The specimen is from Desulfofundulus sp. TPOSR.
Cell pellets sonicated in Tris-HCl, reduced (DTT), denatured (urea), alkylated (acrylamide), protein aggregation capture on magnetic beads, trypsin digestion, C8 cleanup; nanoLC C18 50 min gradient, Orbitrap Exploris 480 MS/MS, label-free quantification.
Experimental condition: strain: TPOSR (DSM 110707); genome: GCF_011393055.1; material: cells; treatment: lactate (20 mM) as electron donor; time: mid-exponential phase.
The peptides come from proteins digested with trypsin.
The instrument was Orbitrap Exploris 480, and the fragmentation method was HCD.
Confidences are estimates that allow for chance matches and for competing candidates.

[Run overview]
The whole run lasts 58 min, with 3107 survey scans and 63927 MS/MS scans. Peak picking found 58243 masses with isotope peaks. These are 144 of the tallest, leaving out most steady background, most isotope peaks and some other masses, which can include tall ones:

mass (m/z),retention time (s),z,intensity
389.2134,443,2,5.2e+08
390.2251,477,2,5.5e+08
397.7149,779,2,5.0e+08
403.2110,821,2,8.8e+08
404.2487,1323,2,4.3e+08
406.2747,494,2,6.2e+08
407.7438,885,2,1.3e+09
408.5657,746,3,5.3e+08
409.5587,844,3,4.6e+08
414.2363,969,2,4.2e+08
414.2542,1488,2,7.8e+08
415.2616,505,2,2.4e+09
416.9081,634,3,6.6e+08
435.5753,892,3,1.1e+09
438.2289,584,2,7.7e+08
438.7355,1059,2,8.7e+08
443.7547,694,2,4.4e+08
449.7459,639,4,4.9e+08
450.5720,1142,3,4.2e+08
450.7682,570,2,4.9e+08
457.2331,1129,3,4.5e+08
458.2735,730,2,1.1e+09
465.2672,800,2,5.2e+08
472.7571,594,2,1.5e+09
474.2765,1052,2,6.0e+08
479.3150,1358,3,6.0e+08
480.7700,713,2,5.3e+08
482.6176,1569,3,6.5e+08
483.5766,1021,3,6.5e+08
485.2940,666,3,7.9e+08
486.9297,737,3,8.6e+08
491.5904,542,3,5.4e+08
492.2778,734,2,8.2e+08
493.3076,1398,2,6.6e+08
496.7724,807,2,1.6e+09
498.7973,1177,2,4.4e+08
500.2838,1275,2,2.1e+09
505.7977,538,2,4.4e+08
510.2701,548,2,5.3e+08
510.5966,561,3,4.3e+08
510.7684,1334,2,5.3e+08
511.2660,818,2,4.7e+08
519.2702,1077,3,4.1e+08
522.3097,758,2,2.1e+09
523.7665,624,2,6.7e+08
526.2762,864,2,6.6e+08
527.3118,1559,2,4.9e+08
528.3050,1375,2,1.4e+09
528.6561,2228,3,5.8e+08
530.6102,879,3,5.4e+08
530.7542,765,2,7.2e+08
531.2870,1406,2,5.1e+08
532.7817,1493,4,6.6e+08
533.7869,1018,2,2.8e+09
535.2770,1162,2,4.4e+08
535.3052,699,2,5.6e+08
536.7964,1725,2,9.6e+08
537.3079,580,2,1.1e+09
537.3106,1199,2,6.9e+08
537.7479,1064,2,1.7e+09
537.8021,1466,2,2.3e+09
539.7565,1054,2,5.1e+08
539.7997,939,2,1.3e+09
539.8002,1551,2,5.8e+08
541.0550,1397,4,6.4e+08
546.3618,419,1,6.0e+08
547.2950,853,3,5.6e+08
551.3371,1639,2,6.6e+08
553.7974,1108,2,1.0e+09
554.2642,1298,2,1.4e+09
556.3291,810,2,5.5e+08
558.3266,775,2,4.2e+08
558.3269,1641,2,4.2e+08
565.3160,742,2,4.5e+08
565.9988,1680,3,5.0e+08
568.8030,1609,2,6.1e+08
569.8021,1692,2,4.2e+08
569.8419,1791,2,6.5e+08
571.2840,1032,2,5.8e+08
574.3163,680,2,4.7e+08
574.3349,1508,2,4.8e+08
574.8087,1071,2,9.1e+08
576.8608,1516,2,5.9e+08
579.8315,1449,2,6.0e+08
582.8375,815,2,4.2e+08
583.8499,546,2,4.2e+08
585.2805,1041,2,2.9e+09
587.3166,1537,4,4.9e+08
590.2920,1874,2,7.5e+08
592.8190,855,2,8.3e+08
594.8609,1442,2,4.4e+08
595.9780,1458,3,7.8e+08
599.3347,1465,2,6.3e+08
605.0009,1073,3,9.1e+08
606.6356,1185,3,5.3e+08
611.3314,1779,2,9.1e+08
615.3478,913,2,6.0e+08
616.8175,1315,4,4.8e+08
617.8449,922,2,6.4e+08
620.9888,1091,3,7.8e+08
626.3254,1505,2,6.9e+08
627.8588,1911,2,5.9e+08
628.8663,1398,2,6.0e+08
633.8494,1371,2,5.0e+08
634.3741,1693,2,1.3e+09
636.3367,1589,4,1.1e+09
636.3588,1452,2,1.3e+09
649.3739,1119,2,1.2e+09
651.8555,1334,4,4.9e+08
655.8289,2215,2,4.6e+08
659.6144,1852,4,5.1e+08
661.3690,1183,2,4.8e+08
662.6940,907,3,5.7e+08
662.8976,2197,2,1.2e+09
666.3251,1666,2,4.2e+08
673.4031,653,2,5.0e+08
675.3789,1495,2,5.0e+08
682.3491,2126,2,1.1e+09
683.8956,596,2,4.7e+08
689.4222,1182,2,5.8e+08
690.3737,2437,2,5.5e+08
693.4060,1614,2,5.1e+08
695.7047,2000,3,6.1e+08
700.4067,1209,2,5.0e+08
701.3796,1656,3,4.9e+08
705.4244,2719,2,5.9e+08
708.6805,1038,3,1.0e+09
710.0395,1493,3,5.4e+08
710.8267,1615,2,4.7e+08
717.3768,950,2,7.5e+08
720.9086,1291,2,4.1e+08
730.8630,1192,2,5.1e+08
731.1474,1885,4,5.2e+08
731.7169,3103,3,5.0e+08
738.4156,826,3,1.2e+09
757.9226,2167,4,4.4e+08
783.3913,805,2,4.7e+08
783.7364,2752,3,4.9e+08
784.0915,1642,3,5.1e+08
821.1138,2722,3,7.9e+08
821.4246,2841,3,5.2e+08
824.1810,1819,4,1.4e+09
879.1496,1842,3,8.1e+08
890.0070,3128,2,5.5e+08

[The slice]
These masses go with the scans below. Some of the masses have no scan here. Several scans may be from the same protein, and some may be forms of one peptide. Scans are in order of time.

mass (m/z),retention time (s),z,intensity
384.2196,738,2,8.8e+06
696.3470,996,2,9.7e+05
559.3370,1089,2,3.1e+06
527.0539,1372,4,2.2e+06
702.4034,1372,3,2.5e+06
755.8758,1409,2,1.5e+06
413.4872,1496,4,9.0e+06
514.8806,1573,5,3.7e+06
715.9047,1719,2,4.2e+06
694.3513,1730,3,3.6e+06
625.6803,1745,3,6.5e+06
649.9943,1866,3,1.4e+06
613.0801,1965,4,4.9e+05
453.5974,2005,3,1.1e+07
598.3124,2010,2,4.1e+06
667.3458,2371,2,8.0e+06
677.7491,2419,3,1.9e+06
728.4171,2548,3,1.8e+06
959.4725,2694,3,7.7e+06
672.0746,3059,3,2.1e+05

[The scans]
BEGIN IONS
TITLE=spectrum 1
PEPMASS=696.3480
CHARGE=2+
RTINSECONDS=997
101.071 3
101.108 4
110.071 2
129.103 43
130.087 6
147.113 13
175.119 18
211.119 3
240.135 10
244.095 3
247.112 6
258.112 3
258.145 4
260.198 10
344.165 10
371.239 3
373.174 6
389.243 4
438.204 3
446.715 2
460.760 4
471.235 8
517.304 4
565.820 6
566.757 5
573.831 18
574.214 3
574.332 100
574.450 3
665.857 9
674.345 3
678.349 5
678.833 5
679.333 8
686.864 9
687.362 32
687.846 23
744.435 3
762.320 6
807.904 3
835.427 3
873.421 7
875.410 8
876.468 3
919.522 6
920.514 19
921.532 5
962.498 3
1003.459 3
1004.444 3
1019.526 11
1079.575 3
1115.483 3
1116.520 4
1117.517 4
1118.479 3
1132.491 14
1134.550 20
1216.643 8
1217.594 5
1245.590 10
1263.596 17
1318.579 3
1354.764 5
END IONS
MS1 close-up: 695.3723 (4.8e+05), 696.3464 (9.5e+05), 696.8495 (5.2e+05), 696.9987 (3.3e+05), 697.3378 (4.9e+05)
Fragment annotation: y1-H2O (129.103), precursor-NH3²⁺ (687.846), y10 (1134.550), y11 (1263.596), b10 (1132.491), y1 (147.113), y9 (1019.526), b2-H2O (240.135), b11 (1245.590), y2 (260.198), b8 (875.410), b7 (762.320), b3 (373.174), y1-NH3 (130.087), b10²⁺ (566.757), a11 (1217.594), y10-NH3 (1117.517), y10-H2O (1116.520), y3 (389.243), a1 (101.108), b2 (258.145), y4 (517.304), b8²⁺ (438.204), y6 (744.435), y8 (962.498), b9 (1003.459), immonium Q (101.071), b10-NH3 (1115.483), y3-H2O (371.239)
Match: KEDGSMNLQEIK
ID confidence: firm, 99%
Protein: Oxaloacetate decarboxylase, alpha subunit (SAMN02745219_01775, A0A1M6GL86, Desulfofundulus thermosubterraneus)

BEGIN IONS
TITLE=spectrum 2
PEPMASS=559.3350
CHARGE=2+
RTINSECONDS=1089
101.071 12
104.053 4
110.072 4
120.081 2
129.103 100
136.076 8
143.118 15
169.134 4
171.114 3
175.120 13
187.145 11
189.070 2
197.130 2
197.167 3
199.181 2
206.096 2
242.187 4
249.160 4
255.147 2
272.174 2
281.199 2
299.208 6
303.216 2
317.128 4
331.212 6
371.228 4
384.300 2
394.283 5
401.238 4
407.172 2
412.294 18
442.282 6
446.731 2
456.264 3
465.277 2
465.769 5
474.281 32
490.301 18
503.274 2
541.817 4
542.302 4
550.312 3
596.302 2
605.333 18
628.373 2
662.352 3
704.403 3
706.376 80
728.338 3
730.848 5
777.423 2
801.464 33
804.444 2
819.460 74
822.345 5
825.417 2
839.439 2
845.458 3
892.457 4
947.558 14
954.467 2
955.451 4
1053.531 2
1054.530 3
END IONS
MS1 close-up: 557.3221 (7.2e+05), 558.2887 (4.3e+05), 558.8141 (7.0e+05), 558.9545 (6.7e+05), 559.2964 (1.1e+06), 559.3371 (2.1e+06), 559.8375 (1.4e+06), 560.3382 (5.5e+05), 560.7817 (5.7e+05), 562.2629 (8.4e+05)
Fragment annotation: y6 (706.376), y7 (819.460), y8²⁺ (474.281), y5 (605.333), b4 (412.294), y4 (490.301), a2 (143.118), y8 (947.558), y1 (175.120), b3 (299.208), y8-NH3²⁺ (465.769), b4-H2O (394.283), int LK (242.187), b2 (171.114), y8-H2O²⁺ (465.277), a4 (384.300), b6 (628.373), b3-H2O (281.199)
Match: GLKITDTTLR
ID confidence: firm, 99%
Protein: Oxaloacetate decarboxylase, alpha subunit (SAMN02745219_01775, A0A1M6GL86, Desulfofundulus thermosubterraneus)

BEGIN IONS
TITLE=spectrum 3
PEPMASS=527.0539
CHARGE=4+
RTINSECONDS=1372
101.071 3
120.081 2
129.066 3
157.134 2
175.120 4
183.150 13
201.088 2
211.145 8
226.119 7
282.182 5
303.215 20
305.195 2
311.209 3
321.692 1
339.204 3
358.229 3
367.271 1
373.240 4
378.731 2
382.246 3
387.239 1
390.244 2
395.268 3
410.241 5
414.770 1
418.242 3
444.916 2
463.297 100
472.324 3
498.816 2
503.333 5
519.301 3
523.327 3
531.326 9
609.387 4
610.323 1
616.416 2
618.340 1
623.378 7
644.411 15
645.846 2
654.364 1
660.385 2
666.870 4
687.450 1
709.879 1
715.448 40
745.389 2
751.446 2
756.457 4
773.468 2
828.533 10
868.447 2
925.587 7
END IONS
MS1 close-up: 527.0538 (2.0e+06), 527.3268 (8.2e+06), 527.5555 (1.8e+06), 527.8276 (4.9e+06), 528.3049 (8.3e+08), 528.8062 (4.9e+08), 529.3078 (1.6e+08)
Fragment annotation: y2 (303.215), y4 (503.333), y1 (175.120), y11²⁺ (666.870), immonium Q (101.071), y3 (390.244), y11³⁺ (444.916), b12²⁺ (745.389), b6 (773.468), y5 (616.416), immonium F (120.081), b5 (660.385), b10²⁺ (645.846), b11²⁺ (709.879), b6²⁺ (387.239), y10²⁺ (618.340), b5-H2O²⁺ (321.692), y6 (687.450)
Match: FRDKILPYQEQALLSKR
ID confidence: firm, 99%
Protein: DNA polymerase I (polA, A0A1M6FAG6, Desulfofundulus thermosubterraneus)

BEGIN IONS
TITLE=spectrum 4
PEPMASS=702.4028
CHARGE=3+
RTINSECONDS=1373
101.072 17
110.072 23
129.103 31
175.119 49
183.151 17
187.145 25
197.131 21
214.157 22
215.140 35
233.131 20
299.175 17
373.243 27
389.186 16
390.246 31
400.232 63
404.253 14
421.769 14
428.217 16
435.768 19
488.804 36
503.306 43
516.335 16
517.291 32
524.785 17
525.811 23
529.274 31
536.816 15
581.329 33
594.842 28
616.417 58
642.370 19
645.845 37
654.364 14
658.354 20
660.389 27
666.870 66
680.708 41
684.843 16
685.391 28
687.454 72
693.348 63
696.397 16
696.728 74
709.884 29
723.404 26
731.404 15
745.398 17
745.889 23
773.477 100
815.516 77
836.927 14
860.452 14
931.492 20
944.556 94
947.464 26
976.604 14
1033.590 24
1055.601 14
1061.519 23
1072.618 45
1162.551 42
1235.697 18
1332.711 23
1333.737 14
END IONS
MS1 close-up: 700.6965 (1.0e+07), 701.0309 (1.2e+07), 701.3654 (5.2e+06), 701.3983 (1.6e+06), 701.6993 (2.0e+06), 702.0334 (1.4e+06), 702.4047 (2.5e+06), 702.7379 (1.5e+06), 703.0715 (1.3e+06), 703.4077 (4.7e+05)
The same neutral mass as scan 3, in a different charge state and at about the same time. Recurring here: that scan's b10²⁺, b11²⁺, b12²⁺, y1, y3, y5, y6 and y11²⁺.
Fragment annotation: b6 (773.477), y8 (944.556), y7 (815.516), precursor-NH3³⁺ (696.728), y6 (687.454), y11²⁺ (666.870), int RDK (400.232), y5 (616.417), y1 (175.119), y9 (1072.618), b10²⁺ (645.845), b9²⁺ (581.329), b8²⁺ (517.291), y3 (390.246), b11²⁺ (709.884), b5 (660.389), y12²⁺ (723.404), b8 (1033.590), y11 (1332.711), y11-NH3²⁺ (658.354), b7²⁺ (435.768), b5-H2O (642.370), y10 (1235.697), immonium Q (101.072), b12²⁺ (745.398), precursor-H2O³⁺ (696.397), int PYQ (389.186), y9²⁺ (536.816), y9-NH3 (1055.601)
Match: FRDKILPYQEQALLSKR
ID confidence: firm, 99%
Protein: DNA polymerase I (polA, A0A1M6FAG6, Desulfofundulus thermosubterraneus)

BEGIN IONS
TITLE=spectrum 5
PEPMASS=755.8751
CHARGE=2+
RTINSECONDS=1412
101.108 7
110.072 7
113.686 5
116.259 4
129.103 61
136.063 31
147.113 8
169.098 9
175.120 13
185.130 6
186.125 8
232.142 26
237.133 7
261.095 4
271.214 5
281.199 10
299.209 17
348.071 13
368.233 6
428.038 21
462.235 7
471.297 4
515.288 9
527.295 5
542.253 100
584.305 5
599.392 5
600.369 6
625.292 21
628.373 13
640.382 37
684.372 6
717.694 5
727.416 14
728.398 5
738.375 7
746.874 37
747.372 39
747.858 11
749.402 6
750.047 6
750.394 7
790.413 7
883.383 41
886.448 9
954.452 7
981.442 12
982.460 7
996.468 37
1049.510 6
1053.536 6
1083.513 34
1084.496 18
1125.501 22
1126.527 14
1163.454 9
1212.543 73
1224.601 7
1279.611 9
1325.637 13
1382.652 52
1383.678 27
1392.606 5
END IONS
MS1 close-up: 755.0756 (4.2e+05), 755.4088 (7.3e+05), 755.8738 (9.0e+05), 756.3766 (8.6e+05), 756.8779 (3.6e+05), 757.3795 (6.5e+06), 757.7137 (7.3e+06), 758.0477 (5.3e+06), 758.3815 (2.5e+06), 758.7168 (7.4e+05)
Fragment annotation: y10 (1212.543), y12 (1382.652), y7 (883.383), precursor-NH3²⁺ (747.372), y8 (996.468), precursor-H2O²⁺ (746.874), y2 (232.142), y9 (1125.501), y5 (625.292), b3 (299.209), y1 (175.120), b6 (628.373), y11 (1325.637), b3-H2O (281.199), b8 (886.448), b11 (1279.611), b5 (515.288), b2-NH3 (169.098), b2 (186.125), y4 (462.235), a1 (101.108), b9 (1049.510), b4-H2O (368.233), a3 (271.214)
Match: KGISELEEYTEGR
ID confidence: firm, 99%
Protein: DNA polymerase I (polA, A0A1M6FAG6, Desulfofundulus thermosubterraneus)

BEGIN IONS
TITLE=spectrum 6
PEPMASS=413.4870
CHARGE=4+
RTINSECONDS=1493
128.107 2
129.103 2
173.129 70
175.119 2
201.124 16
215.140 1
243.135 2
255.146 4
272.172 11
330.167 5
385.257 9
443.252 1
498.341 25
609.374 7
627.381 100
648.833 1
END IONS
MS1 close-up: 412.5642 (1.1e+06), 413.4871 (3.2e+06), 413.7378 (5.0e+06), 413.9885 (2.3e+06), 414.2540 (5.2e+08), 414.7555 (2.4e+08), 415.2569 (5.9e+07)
Fragment annotation: y2 (272.172), y3 (385.257), y2-NH3 (255.146), y1 (175.119)
Match: LLSSGPGGGLAEINLPR
ID confidence: tentative, 60%
Protein: Aspartate ammonia-lyase (GFC01_01730, A0A6N7INV6, Desulfofundulus thermobenzoicus), if the peptide is right
Likely also present: SIELLPR, charge 2, m/z 414.25; its peaks: b2 (201.124), b3 (330.167), b4 (443.252), y4 (498.341), y5 (627.381)

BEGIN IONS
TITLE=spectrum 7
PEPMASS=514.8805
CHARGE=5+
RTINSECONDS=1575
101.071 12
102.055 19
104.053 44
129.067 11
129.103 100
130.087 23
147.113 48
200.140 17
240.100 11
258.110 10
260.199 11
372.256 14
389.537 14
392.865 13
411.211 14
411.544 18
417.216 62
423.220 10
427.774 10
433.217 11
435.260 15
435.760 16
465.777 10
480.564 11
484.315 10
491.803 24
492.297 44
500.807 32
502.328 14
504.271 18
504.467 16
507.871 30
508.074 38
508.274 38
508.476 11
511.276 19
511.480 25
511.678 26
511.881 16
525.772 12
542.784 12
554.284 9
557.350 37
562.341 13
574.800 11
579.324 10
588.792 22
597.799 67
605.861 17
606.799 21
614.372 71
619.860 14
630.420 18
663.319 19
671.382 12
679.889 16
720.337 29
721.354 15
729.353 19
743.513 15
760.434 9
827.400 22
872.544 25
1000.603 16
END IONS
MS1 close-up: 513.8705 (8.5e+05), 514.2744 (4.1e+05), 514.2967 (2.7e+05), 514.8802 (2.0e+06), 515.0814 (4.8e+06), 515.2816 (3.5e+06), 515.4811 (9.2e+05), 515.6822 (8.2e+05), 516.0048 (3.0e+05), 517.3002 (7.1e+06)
Fragment annotation: y1-H2O (129.103), y10²⁺ (614.372), b11-H2O²⁺ (597.799), y1 (147.113), immonium M (104.053), y8-NH3²⁺ (492.297), y9²⁺ (557.350), y8²⁺ (500.807), b13-H2O²⁺ (720.337), precursor-NH3⁵⁺ iso1 (511.678), y7 (872.544), precursor-NH3⁵⁺ (511.480), y8-H2O²⁺ (491.803), y1-NH3 (130.087), b11²⁺ (606.799), b12-H2O²⁺ (663.319), b13²⁺ (729.353), precursor-H2O⁵⁺ (511.276), a1 (102.055), y5 (630.420), y10-NH3²⁺ (605.861), y8 (1000.603), y11²⁺ (679.889), precursor-NH3⁵⁺ iso2 (511.881), y6 (743.513), y4 (502.328), y6²⁺ (372.256), immonium Q (101.071), y11-NH3²⁺ (671.382), b9-H2O²⁺ (525.772), y2 (260.199), b2-H2O (240.100), b2 (258.110), y4-H2O (484.315), y7-H2O²⁺ (427.774), b10-H2O²⁺ (554.284)
Match: EQKPGRKEDGSMNLQEIKELIK
ID confidence: firm, 99%
Protein: Oxaloacetate decarboxylase, alpha subunit (SAMN02745219_01775, A0A1M6GL86, Desulfofundulus thermosubterraneus)

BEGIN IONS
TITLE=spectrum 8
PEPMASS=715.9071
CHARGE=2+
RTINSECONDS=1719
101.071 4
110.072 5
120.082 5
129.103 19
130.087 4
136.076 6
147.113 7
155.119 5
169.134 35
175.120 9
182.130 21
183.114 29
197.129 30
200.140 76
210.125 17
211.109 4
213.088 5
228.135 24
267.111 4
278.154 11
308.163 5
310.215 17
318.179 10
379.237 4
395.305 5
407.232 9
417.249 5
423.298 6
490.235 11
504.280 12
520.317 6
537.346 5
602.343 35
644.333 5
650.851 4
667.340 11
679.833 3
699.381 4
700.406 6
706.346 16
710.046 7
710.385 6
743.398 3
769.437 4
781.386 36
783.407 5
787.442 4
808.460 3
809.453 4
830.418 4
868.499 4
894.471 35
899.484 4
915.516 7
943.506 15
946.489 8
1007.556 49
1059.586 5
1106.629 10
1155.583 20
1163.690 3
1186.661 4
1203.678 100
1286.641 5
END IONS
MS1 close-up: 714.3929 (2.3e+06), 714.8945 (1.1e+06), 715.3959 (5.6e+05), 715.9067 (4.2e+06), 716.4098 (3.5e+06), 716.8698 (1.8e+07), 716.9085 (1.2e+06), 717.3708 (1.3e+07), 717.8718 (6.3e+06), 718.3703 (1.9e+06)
Fragment annotation: y11 (1203.678), a2 (200.140), y9 (1007.556), y7 (781.386), y8 (894.471), y11²⁺ (602.343), int VP-CO (169.134), int VP (197.129), b2 (228.135), y1-H2O (129.103), b2-H2O (210.125), int PVL (310.215), y5 (504.280), y6 (667.340), y10 (1106.629), y3 (318.179), b4-NH3 (407.232), y1 (147.113), b5-NH3 (520.317), immonium Y (136.076), int PVLI (423.298), int PVLINY (700.406), b3-NH3 (308.163), y4 (417.249), b5 (537.346), y11-NH3 (1186.661), b2-NH3 (211.109), y1-NH3 (130.087), a1 (101.071)
Match: QVPVLINYSVGNK
ID confidence: firm, 99%
Protein: DNA methylase (GFC01_08440, A0A6N7IS57, Desulfofundulus thermobenzoicus)
Likely also present: ERNPVFSLPDMK, charge 2, m/z 716.87; its peaks: y2 (278.154), y4 (490.235), b7 (830.418), b8 (943.506), b10 (1155.583)

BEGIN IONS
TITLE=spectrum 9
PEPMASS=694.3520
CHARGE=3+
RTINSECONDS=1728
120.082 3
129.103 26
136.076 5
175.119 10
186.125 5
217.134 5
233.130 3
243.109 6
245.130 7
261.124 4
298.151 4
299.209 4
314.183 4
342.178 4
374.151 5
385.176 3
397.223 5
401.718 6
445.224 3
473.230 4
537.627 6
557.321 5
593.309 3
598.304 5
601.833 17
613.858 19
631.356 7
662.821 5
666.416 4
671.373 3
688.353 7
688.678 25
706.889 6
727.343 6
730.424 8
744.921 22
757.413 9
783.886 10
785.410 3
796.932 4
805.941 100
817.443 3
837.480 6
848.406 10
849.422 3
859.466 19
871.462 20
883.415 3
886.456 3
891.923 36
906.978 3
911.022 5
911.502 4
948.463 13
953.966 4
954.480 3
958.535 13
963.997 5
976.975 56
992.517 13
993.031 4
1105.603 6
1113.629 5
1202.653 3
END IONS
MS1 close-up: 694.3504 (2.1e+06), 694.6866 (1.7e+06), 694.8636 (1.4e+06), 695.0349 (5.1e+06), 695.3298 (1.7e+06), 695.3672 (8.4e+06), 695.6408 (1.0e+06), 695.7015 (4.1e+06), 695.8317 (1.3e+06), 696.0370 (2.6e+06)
Compared with scan 5, the neutral mass is about 570.30 Da heavier. Shared peaks include scan 5's b2, b3, b8 and y1.
Fragment annotation: y16²⁺ (976.975), y14²⁺ (891.923), precursor-NH3³⁺ (688.678), y15²⁺ (948.463), y1 (175.119), y12²⁺ (783.886), y13²⁺ (848.406), b7 (757.413), precursor-H2O³⁺ (688.353), y11²⁺ (727.343), y6²⁺ (401.718), y9²⁺ (598.304), b2 (186.125), immonium Y (136.076), y10²⁺ (662.821), b3 (299.209), b16²⁺ (953.966), y14-NH3²⁺ (883.415), b8 (886.456), y6-NH3 (785.410)
Match: KGISELEEYTEGRVWER
ID confidence: firm, 99%
Protein: DNA polymerase I (polA, A0A1M6FAG6, Desulfofundulus thermosubterraneus)

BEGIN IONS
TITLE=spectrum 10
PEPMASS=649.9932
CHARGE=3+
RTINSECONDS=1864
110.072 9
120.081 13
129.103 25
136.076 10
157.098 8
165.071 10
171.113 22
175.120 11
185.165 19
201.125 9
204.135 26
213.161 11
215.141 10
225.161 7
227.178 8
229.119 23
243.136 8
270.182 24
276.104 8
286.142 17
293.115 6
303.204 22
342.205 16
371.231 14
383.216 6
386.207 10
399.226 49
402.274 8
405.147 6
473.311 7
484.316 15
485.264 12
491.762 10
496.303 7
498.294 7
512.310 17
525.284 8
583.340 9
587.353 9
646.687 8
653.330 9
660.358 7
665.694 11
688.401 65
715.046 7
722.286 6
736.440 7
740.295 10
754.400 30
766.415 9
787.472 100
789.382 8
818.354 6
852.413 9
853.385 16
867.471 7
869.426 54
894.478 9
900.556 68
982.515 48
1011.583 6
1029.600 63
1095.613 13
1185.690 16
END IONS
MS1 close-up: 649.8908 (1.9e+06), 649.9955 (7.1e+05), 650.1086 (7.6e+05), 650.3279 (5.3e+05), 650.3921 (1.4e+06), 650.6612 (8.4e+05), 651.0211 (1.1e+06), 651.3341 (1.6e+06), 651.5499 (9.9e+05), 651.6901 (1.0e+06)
Fragment annotation: y8 (869.426), y9 (982.515), y7 (754.400), int LDG (286.142), b7 (853.385), int ILD (342.205), y10 (1095.613), immonium F (120.081), y1 (175.120), y9²⁺ (491.762), int NSLA (386.207), b6 (740.295), y5 (583.340), y8-NH3 (852.413), immonium H (110.072), b2 (276.104), b7-CH4SO (789.382), y4 (496.303), b3 (405.147), b6-H2O (722.286), y3 (383.216)
Match: M(+15.99)QESTFLILDGNSLAHR
ID confidence: firm, 99%
Protein: DNA polymerase I (polA, A0A1M6FAG6, Desulfofundulus thermosubterraneus)
Likely also present: LGVEIVTNAVVGK, charge 2, m/z 649.89; its peaks: b2 (171.113), y2 (204.135), b3 (270.182), y3 (303.204), b4 (399.226), y4 (402.274), y5 (473.311), b5 (512.310), y6 (587.353), y7 (688.401), y8 (787.472), y9 (900.556), y10 (1029.600), y12 (1185.690)

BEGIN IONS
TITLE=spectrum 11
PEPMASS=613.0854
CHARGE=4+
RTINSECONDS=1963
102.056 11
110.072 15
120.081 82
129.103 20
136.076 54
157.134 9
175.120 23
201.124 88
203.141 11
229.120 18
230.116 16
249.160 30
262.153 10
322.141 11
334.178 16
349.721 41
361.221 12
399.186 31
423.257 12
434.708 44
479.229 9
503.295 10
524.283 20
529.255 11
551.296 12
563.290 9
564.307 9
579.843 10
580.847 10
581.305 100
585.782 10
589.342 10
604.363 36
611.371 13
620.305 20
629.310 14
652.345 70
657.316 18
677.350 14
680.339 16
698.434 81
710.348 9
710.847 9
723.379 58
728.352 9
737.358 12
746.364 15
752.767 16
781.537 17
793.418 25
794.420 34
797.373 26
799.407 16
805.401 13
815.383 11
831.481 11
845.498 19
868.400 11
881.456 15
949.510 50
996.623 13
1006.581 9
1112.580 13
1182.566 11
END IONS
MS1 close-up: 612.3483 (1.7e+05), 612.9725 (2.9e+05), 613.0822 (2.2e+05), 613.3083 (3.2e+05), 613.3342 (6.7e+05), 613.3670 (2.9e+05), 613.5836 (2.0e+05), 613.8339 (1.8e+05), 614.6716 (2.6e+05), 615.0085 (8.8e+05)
Fragment annotation: immonium F (120.081), y6 (698.434), immonium Y (136.076), y6²⁺ (349.721), y1 (175.120), b11-H2O²⁺ (620.305), y7 (845.498), b13²⁺ (746.364), immonium H (110.072), b11²⁺ (629.310), b13-H2O²⁺ (737.358), y7²⁺ (423.257), immonium E (102.056), int SYA (322.141), b9²⁺ (529.255), b12²⁺ (710.847)
Match: HLAKSEEDFISYALFPQVAKR
ID confidence: good, 90%
Protein: Oxaloacetate decarboxylase, alpha subunit (SAMN02745219_01775, A0A1M6GL86, Desulfofundulus thermosubterraneus)
Likely also present: DIPETVTEASAAAGYVSR, charge 3, m/z 612.97; its peaks: b2 (229.120), y2 (262.153), y3 (361.221), y4 (524.283), y5 (581.305), y6 (652.345), y7 (723.379), y8 (794.420), y9 (881.456)

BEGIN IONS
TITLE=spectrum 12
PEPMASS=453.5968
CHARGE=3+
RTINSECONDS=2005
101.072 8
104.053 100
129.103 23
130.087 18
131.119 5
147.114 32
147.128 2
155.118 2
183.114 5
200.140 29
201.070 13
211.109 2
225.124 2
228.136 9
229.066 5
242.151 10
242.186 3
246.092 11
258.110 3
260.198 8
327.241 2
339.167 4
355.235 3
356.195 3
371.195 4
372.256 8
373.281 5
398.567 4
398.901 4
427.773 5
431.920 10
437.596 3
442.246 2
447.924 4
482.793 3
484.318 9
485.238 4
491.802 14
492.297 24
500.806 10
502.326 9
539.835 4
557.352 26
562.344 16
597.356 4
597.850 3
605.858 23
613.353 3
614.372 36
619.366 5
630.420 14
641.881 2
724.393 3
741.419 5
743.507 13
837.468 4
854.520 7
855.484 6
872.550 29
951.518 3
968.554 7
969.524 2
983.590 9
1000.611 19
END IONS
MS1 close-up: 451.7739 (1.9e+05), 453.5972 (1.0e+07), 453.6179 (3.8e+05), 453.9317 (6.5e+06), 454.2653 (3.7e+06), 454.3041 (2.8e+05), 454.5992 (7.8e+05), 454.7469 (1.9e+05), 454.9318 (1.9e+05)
Compared with scan 7, the neutral mass is about 1211.60 Da lighter. Recurring here: scan 7's y5, y6, y6²⁺, y7, y8, y8²⁺, y9²⁺ and y10²⁺.
Fragment annotation: immonium M (104.053), y10²⁺ (614.372), y1 (147.114), y7 (872.550), int NL-CO (200.140), y9²⁺ (557.352), y8-NH3²⁺ (492.297), y1-H2O (129.103), y10-NH3²⁺ (605.858), y8 (1000.611), y1-NH3 (130.087), y5 (630.420), y8-H2O²⁺ (491.802), y6 (743.507), b2 (246.092), y8²⁺ (500.806), int LQ (242.151), y4 (502.326), y4-H2O (484.318), y8-NH3 (983.590), int NL (228.136), y2 (260.198), immonium Q (101.072), y6²⁺ (372.256), y3 (373.281), y7-H2O²⁺ (427.773), b2-NH3 (229.066), int LQE (371.195), precursor-NH3³⁺ (447.924), b8-NH3²⁺ (485.238), int QE (258.110), int NLQ (356.195), y2-H2O (242.186)
Match: MNLQEIKELIK
ID confidence: firm, 99%
Protein: Oxaloacetate decarboxylase, alpha subunit (SAMN02745219_01775, A0A1M6GL86, Desulfofundulus thermosubterraneus)

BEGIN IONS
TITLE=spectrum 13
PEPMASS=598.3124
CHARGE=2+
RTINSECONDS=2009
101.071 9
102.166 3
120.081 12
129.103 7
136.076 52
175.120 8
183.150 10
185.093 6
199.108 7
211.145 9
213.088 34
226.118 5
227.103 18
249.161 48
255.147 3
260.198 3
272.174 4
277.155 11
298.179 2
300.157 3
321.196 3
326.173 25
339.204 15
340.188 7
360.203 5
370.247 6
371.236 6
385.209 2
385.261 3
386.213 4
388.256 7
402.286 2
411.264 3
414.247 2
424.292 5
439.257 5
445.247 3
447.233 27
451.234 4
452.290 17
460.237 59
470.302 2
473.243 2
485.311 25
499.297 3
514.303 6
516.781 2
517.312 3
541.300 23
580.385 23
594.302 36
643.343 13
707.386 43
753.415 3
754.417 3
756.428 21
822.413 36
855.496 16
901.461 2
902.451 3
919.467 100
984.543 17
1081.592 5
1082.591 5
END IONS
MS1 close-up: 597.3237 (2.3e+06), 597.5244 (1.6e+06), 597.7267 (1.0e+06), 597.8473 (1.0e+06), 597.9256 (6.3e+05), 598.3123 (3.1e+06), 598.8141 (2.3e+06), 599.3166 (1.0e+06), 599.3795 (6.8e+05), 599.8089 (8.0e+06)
Fragment annotation: y8 (919.467), y8²⁺ (460.237), immonium Y (136.076), a2 (249.161), y6 (707.386), y5 (594.302), y7 (822.413), int PD (213.088), y4 (447.233), int LPD (326.173), immonium F (120.081), b2 (277.155), y1 (175.120), int PD-CO (185.093), y3 (360.203), y8-H2O²⁺ (451.234), int PDLF (473.243), y9²⁺ (516.781), y8-H2O (901.461)
Match: YLPDLFSANR
ID confidence: firm, 99%
Protein: a variant or close relative of DNA polymerase I (polA, A0A1M6FAG6, Desulfofundulus thermosubterraneus)
Likely also present: LPEVLEELPR, charge 2, m/z 597.84; its peaks: b2 (211.145), y2 (272.174), b3 (340.188), b4 (439.257), y4 (514.303), y5 (643.343), y6 (756.428), y7 (855.496), y8 (984.543), y9 (1081.592)

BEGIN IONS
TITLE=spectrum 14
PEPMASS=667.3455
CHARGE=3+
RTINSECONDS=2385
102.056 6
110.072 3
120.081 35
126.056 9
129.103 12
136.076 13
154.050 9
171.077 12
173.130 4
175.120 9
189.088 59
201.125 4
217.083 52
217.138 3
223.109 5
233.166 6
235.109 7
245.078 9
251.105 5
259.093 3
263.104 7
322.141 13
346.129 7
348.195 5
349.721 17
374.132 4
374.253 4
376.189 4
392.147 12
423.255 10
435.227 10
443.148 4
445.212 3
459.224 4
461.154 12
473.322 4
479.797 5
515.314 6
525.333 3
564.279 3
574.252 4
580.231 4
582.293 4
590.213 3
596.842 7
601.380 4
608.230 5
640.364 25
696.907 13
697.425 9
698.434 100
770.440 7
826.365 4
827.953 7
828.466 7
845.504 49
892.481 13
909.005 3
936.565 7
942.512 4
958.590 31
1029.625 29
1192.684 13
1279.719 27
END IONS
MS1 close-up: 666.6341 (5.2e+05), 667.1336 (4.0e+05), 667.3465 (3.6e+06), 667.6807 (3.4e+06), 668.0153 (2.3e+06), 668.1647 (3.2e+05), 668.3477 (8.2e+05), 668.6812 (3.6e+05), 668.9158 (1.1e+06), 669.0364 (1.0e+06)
Relative to scan 11, the neutral mass is about 449.30 Da lighter. Recurring here: scan 11's y1, y6, y6²⁺, y7 and y7²⁺.
Fragment annotation: y6 (698.434), a2 (189.088), b2 (217.083), y7 (845.504), immonium F (120.081), y8 (958.590), y9 (1029.625), y11 (1279.719), y11²⁺ (640.364), y6²⁺ (349.721), immonium Y (136.076), y12²⁺ (696.907), int SYA (322.141), y10 (1192.684), y15²⁺ (892.481), int EDF (392.147), b4 (461.154), y7²⁺ (423.255), int ISYA (435.227), int ED (245.078), y1 (175.120), y13²⁺ (770.440), int DF (263.104), y10²⁺ (596.842), b3 (346.129), y14²⁺ (827.953), int YA (235.109), immonium E (102.056), y9²⁺ (515.314), y8²⁺ (479.797), int SY (251.105), int SY-CO (223.109), int FIS (348.195), y3 (374.253), int IS (201.125), int IS-CO (173.130), int DFI (376.189), y4 (473.322), y5 (601.380), int EE (259.093), b5-H2O (590.213)
Match: SEEDFISYALFPQVAKR
ID confidence: firm, 99%
Protein: Oxaloacetate decarboxylase, alpha subunit (SAMN02745219_01775, A0A1M6GL86, Desulfofundulus thermosubterraneus)

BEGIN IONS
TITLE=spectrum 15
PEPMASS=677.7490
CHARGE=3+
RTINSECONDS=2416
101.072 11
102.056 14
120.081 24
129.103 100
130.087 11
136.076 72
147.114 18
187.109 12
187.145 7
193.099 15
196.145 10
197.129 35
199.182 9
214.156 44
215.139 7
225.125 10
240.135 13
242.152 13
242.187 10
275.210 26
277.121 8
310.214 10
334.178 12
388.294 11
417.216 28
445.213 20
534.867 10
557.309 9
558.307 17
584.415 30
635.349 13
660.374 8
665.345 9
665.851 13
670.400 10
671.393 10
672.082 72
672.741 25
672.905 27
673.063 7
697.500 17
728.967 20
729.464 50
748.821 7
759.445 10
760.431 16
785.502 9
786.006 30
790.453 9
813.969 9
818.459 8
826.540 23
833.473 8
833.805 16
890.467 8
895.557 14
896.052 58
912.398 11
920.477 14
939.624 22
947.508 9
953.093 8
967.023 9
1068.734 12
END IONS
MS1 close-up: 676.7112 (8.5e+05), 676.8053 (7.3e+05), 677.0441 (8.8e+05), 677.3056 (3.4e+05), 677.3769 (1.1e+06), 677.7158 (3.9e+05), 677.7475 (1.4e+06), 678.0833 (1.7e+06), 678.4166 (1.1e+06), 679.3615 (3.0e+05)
Fragment annotation: y1-H2O (129.103), precursor-NH3³⁺ (672.082), immonium Y (136.076), a2 (214.156), int PV (197.129), y5 (584.415), y2 (275.210), immonium F (120.081), y7 (826.540), y8 (939.624), b4-NH3 (445.213), y12²⁺ (728.967), y1 (147.114), y6 (697.500), immonium E (102.056), y15²⁺ (895.557), b2 (242.152), int LGY (334.178), y3 (388.294), a1 (101.072), y1-NH3 (130.087), b2-NH3 (225.125), b6-H2O (670.400), int KL (242.187), int LPV (310.214), b5-H2O (557.309), b14-NH3²⁺ (813.969), y13²⁺ (785.502), b7-NH3 (818.459), int FE (277.121)
Match: QLGYILFEKLELPVIKK
ID confidence: firm, 99%
Protein: DNA polymerase I (polA, A0A1M6FAG6, Desulfofundulus thermosubterraneus)

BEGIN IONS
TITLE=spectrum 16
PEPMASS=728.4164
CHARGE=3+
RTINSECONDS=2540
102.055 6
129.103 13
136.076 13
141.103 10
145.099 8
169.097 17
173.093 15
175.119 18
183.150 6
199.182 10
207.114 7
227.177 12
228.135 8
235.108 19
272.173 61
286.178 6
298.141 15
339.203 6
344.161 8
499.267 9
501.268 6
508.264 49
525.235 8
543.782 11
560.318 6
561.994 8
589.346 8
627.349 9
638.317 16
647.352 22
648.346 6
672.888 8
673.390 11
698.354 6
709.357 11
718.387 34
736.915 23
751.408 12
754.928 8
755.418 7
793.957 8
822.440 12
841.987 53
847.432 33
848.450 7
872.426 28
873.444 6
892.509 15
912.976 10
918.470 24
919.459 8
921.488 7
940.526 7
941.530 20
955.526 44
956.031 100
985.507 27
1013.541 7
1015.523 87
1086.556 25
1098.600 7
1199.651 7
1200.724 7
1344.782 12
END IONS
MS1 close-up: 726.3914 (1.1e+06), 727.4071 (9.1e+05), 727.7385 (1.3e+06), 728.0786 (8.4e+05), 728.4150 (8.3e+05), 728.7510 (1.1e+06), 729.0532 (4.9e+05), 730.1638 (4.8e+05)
Fragment annotation: y16²⁺ (841.987), b19²⁺ (955.526), y14²⁺ (736.915), y1 (175.119), y17²⁺ (892.509), b2 (173.093), b8-NH3 (822.440), y13 (1344.782), y13²⁺ iso1 (673.390), a2 (145.099), y13²⁺ (672.888), y5 (589.346), y11 (1200.724), y18-H2O²⁺ (940.526), b3 (286.178), b5 (501.268), int PIQ (339.203)
Match: TAINTPIQGSAADIIKLAMVR
ID confidence: firm, 99%
Protein: DNA polymerase I (polA, A0A1M6FAG6, Desulfofundulus thermosubterraneus)
Likely also present: YALPTYYLIAPAEASSNLAR, charge 3, m/z 728.72; its peaks: b2 (235.108), y5 (560.318), y6 (647.352), b6 (709.357), y7 (718.387), y8 (847.432), b7 (872.426), y9 (918.470), b8 (985.507), y10 (1015.523), y11 (1086.556)

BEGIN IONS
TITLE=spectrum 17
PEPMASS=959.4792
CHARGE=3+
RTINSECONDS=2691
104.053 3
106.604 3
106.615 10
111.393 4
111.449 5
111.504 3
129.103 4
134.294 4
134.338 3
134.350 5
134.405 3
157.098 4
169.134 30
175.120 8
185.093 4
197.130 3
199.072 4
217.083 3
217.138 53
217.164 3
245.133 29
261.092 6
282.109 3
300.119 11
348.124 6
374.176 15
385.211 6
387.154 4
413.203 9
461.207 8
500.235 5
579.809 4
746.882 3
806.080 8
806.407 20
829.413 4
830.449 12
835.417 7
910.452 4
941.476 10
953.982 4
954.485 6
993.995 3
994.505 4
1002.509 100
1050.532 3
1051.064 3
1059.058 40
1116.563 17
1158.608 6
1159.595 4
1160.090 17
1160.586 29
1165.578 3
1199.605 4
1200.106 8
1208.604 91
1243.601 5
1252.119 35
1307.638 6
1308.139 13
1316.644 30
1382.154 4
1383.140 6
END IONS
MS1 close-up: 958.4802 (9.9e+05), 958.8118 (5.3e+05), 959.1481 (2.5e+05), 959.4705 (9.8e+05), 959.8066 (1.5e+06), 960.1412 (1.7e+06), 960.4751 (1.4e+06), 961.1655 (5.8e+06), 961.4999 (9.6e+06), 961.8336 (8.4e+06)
Fragment annotation: y7 (830.449), y1 (175.120), y10 (1158.608), b11 (1199.605), y10²⁺ (579.809), immonium M (104.053)
Match: TEMQDAVPITLGQEFGAWAEAIARDR with an M+1 precursor
ID confidence: tentative, 60%
Protein: Aspartate ammonia-lyase (GFC01_01730, A0A6N7INV6, Desulfofundulus thermobenzoicus), if the peptide is right

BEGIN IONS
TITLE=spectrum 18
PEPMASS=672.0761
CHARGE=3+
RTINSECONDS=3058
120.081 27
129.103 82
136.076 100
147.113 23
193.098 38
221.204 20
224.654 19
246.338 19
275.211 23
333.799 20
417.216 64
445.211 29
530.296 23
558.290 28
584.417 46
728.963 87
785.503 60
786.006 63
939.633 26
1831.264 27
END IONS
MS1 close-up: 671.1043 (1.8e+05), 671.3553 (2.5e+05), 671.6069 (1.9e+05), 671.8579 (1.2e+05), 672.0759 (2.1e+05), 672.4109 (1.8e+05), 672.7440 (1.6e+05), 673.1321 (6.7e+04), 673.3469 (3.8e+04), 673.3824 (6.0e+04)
Relative to scan 15, this peptide measures about 17.02 Da lighter. The peaks in common include that scan's y1, y2, y5, y8, y12²⁺ and y13²⁺.
Fragment annotation: immonium Y (136.076), y12²⁺ (728.963), y1-H2O (129.103), a4 (417.216), y13²⁺ iso1 (786.006), y13²⁺ (785.503), y5 (584.417), b4 (445.211), b5 (558.290), immonium F (120.081), y8 (939.633), a5 (530.296), y1 (147.113), y2 (275.211)
Match: (-17.03)-QLGYILFEKLELPVIKK
ID confidence: good, 90%
Protein: DNA polymerase I (polA, A0A1M6FAG6, Desulfofundulus thermosubterraneus)

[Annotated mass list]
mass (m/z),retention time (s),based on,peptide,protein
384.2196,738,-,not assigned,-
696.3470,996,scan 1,KEDGSMNLQEIK,"Oxaloacetate decarboxylase, alpha subunit (A0A1M6GL86)"
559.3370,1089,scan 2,GLKITDTTLR,"Oxaloacetate decarboxylase, alpha subunit (A0A1M6GL86)"
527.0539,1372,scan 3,FRDKILPYQEQALLSKR,polA
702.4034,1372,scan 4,FRDKILPYQEQALLSKR,polA
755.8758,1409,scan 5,KGISELEEYTEGR,polA
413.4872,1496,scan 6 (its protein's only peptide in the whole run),LLSSGPGGGLAEINLPR (uncertain),"Aspartate ammonia-lyase (A0A6N7INV6), if the peptide is right (rests on one peptide)"
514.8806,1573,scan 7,EQKPGRKEDGSMNLQEIKELIK,"Oxaloacetate decarboxylase, alpha subunit (A0A1M6GL86)"
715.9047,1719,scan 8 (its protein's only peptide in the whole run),QVPVLINYSVGNK,DNA methylase (A0A6N7IS57) (rests on one peptide)
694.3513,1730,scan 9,KGISELEEYTEGRVWER,polA
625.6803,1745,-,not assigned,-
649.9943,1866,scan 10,M(+15.99)QESTFLILDGNSLAHR,polA
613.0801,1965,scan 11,HLAKSEEDFISYALFPQVAKR,"Oxaloacetate decarboxylase, alpha subunit (A0A1M6GL86)"
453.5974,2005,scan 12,MNLQEIKELIK,"Oxaloacetate decarboxylase, alpha subunit (A0A1M6GL86)"
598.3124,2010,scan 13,YLPDLFSANR,a variant or close relative of polA
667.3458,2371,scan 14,SEEDFISYALFPQVAKR,"Oxaloacetate decarboxylase, alpha subunit (A0A1M6GL86)"
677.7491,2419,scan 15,QLGYILFEKLELPVIKK,polA
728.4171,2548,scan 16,TAINTPIQGSAADIIKLAMVR,polA
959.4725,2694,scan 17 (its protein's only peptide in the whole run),TEMQDAVPITLGQEFGAWAEAIARDR with an M+1 precursor (uncertain),"Aspartate ammonia-lyase (A0A6N7INV6), if the peptide is right (rests on one peptide)"
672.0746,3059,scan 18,(-17.03)-QLGYILFEKLELPVIKK,polA

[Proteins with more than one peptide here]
- Scans 1, 2, 7, 11, 12 and 14: 6 peptides of Oxaloacetate decarboxylase, alpha subunit (SAMN02745219_01775, A0A1M6GL86, Desulfofundulus thermosubterraneus). These scans cover residues 2-11, 415-435 and 460-481 of its 623 residues.
- Scans 3, 4, 5, 9, 10, 13, 15, 16 and 18: 7 peptides of DNA polymerase I (polA, A0A1M6FAG6, Desulfofundulus thermosubterraneus) or of its close relatives.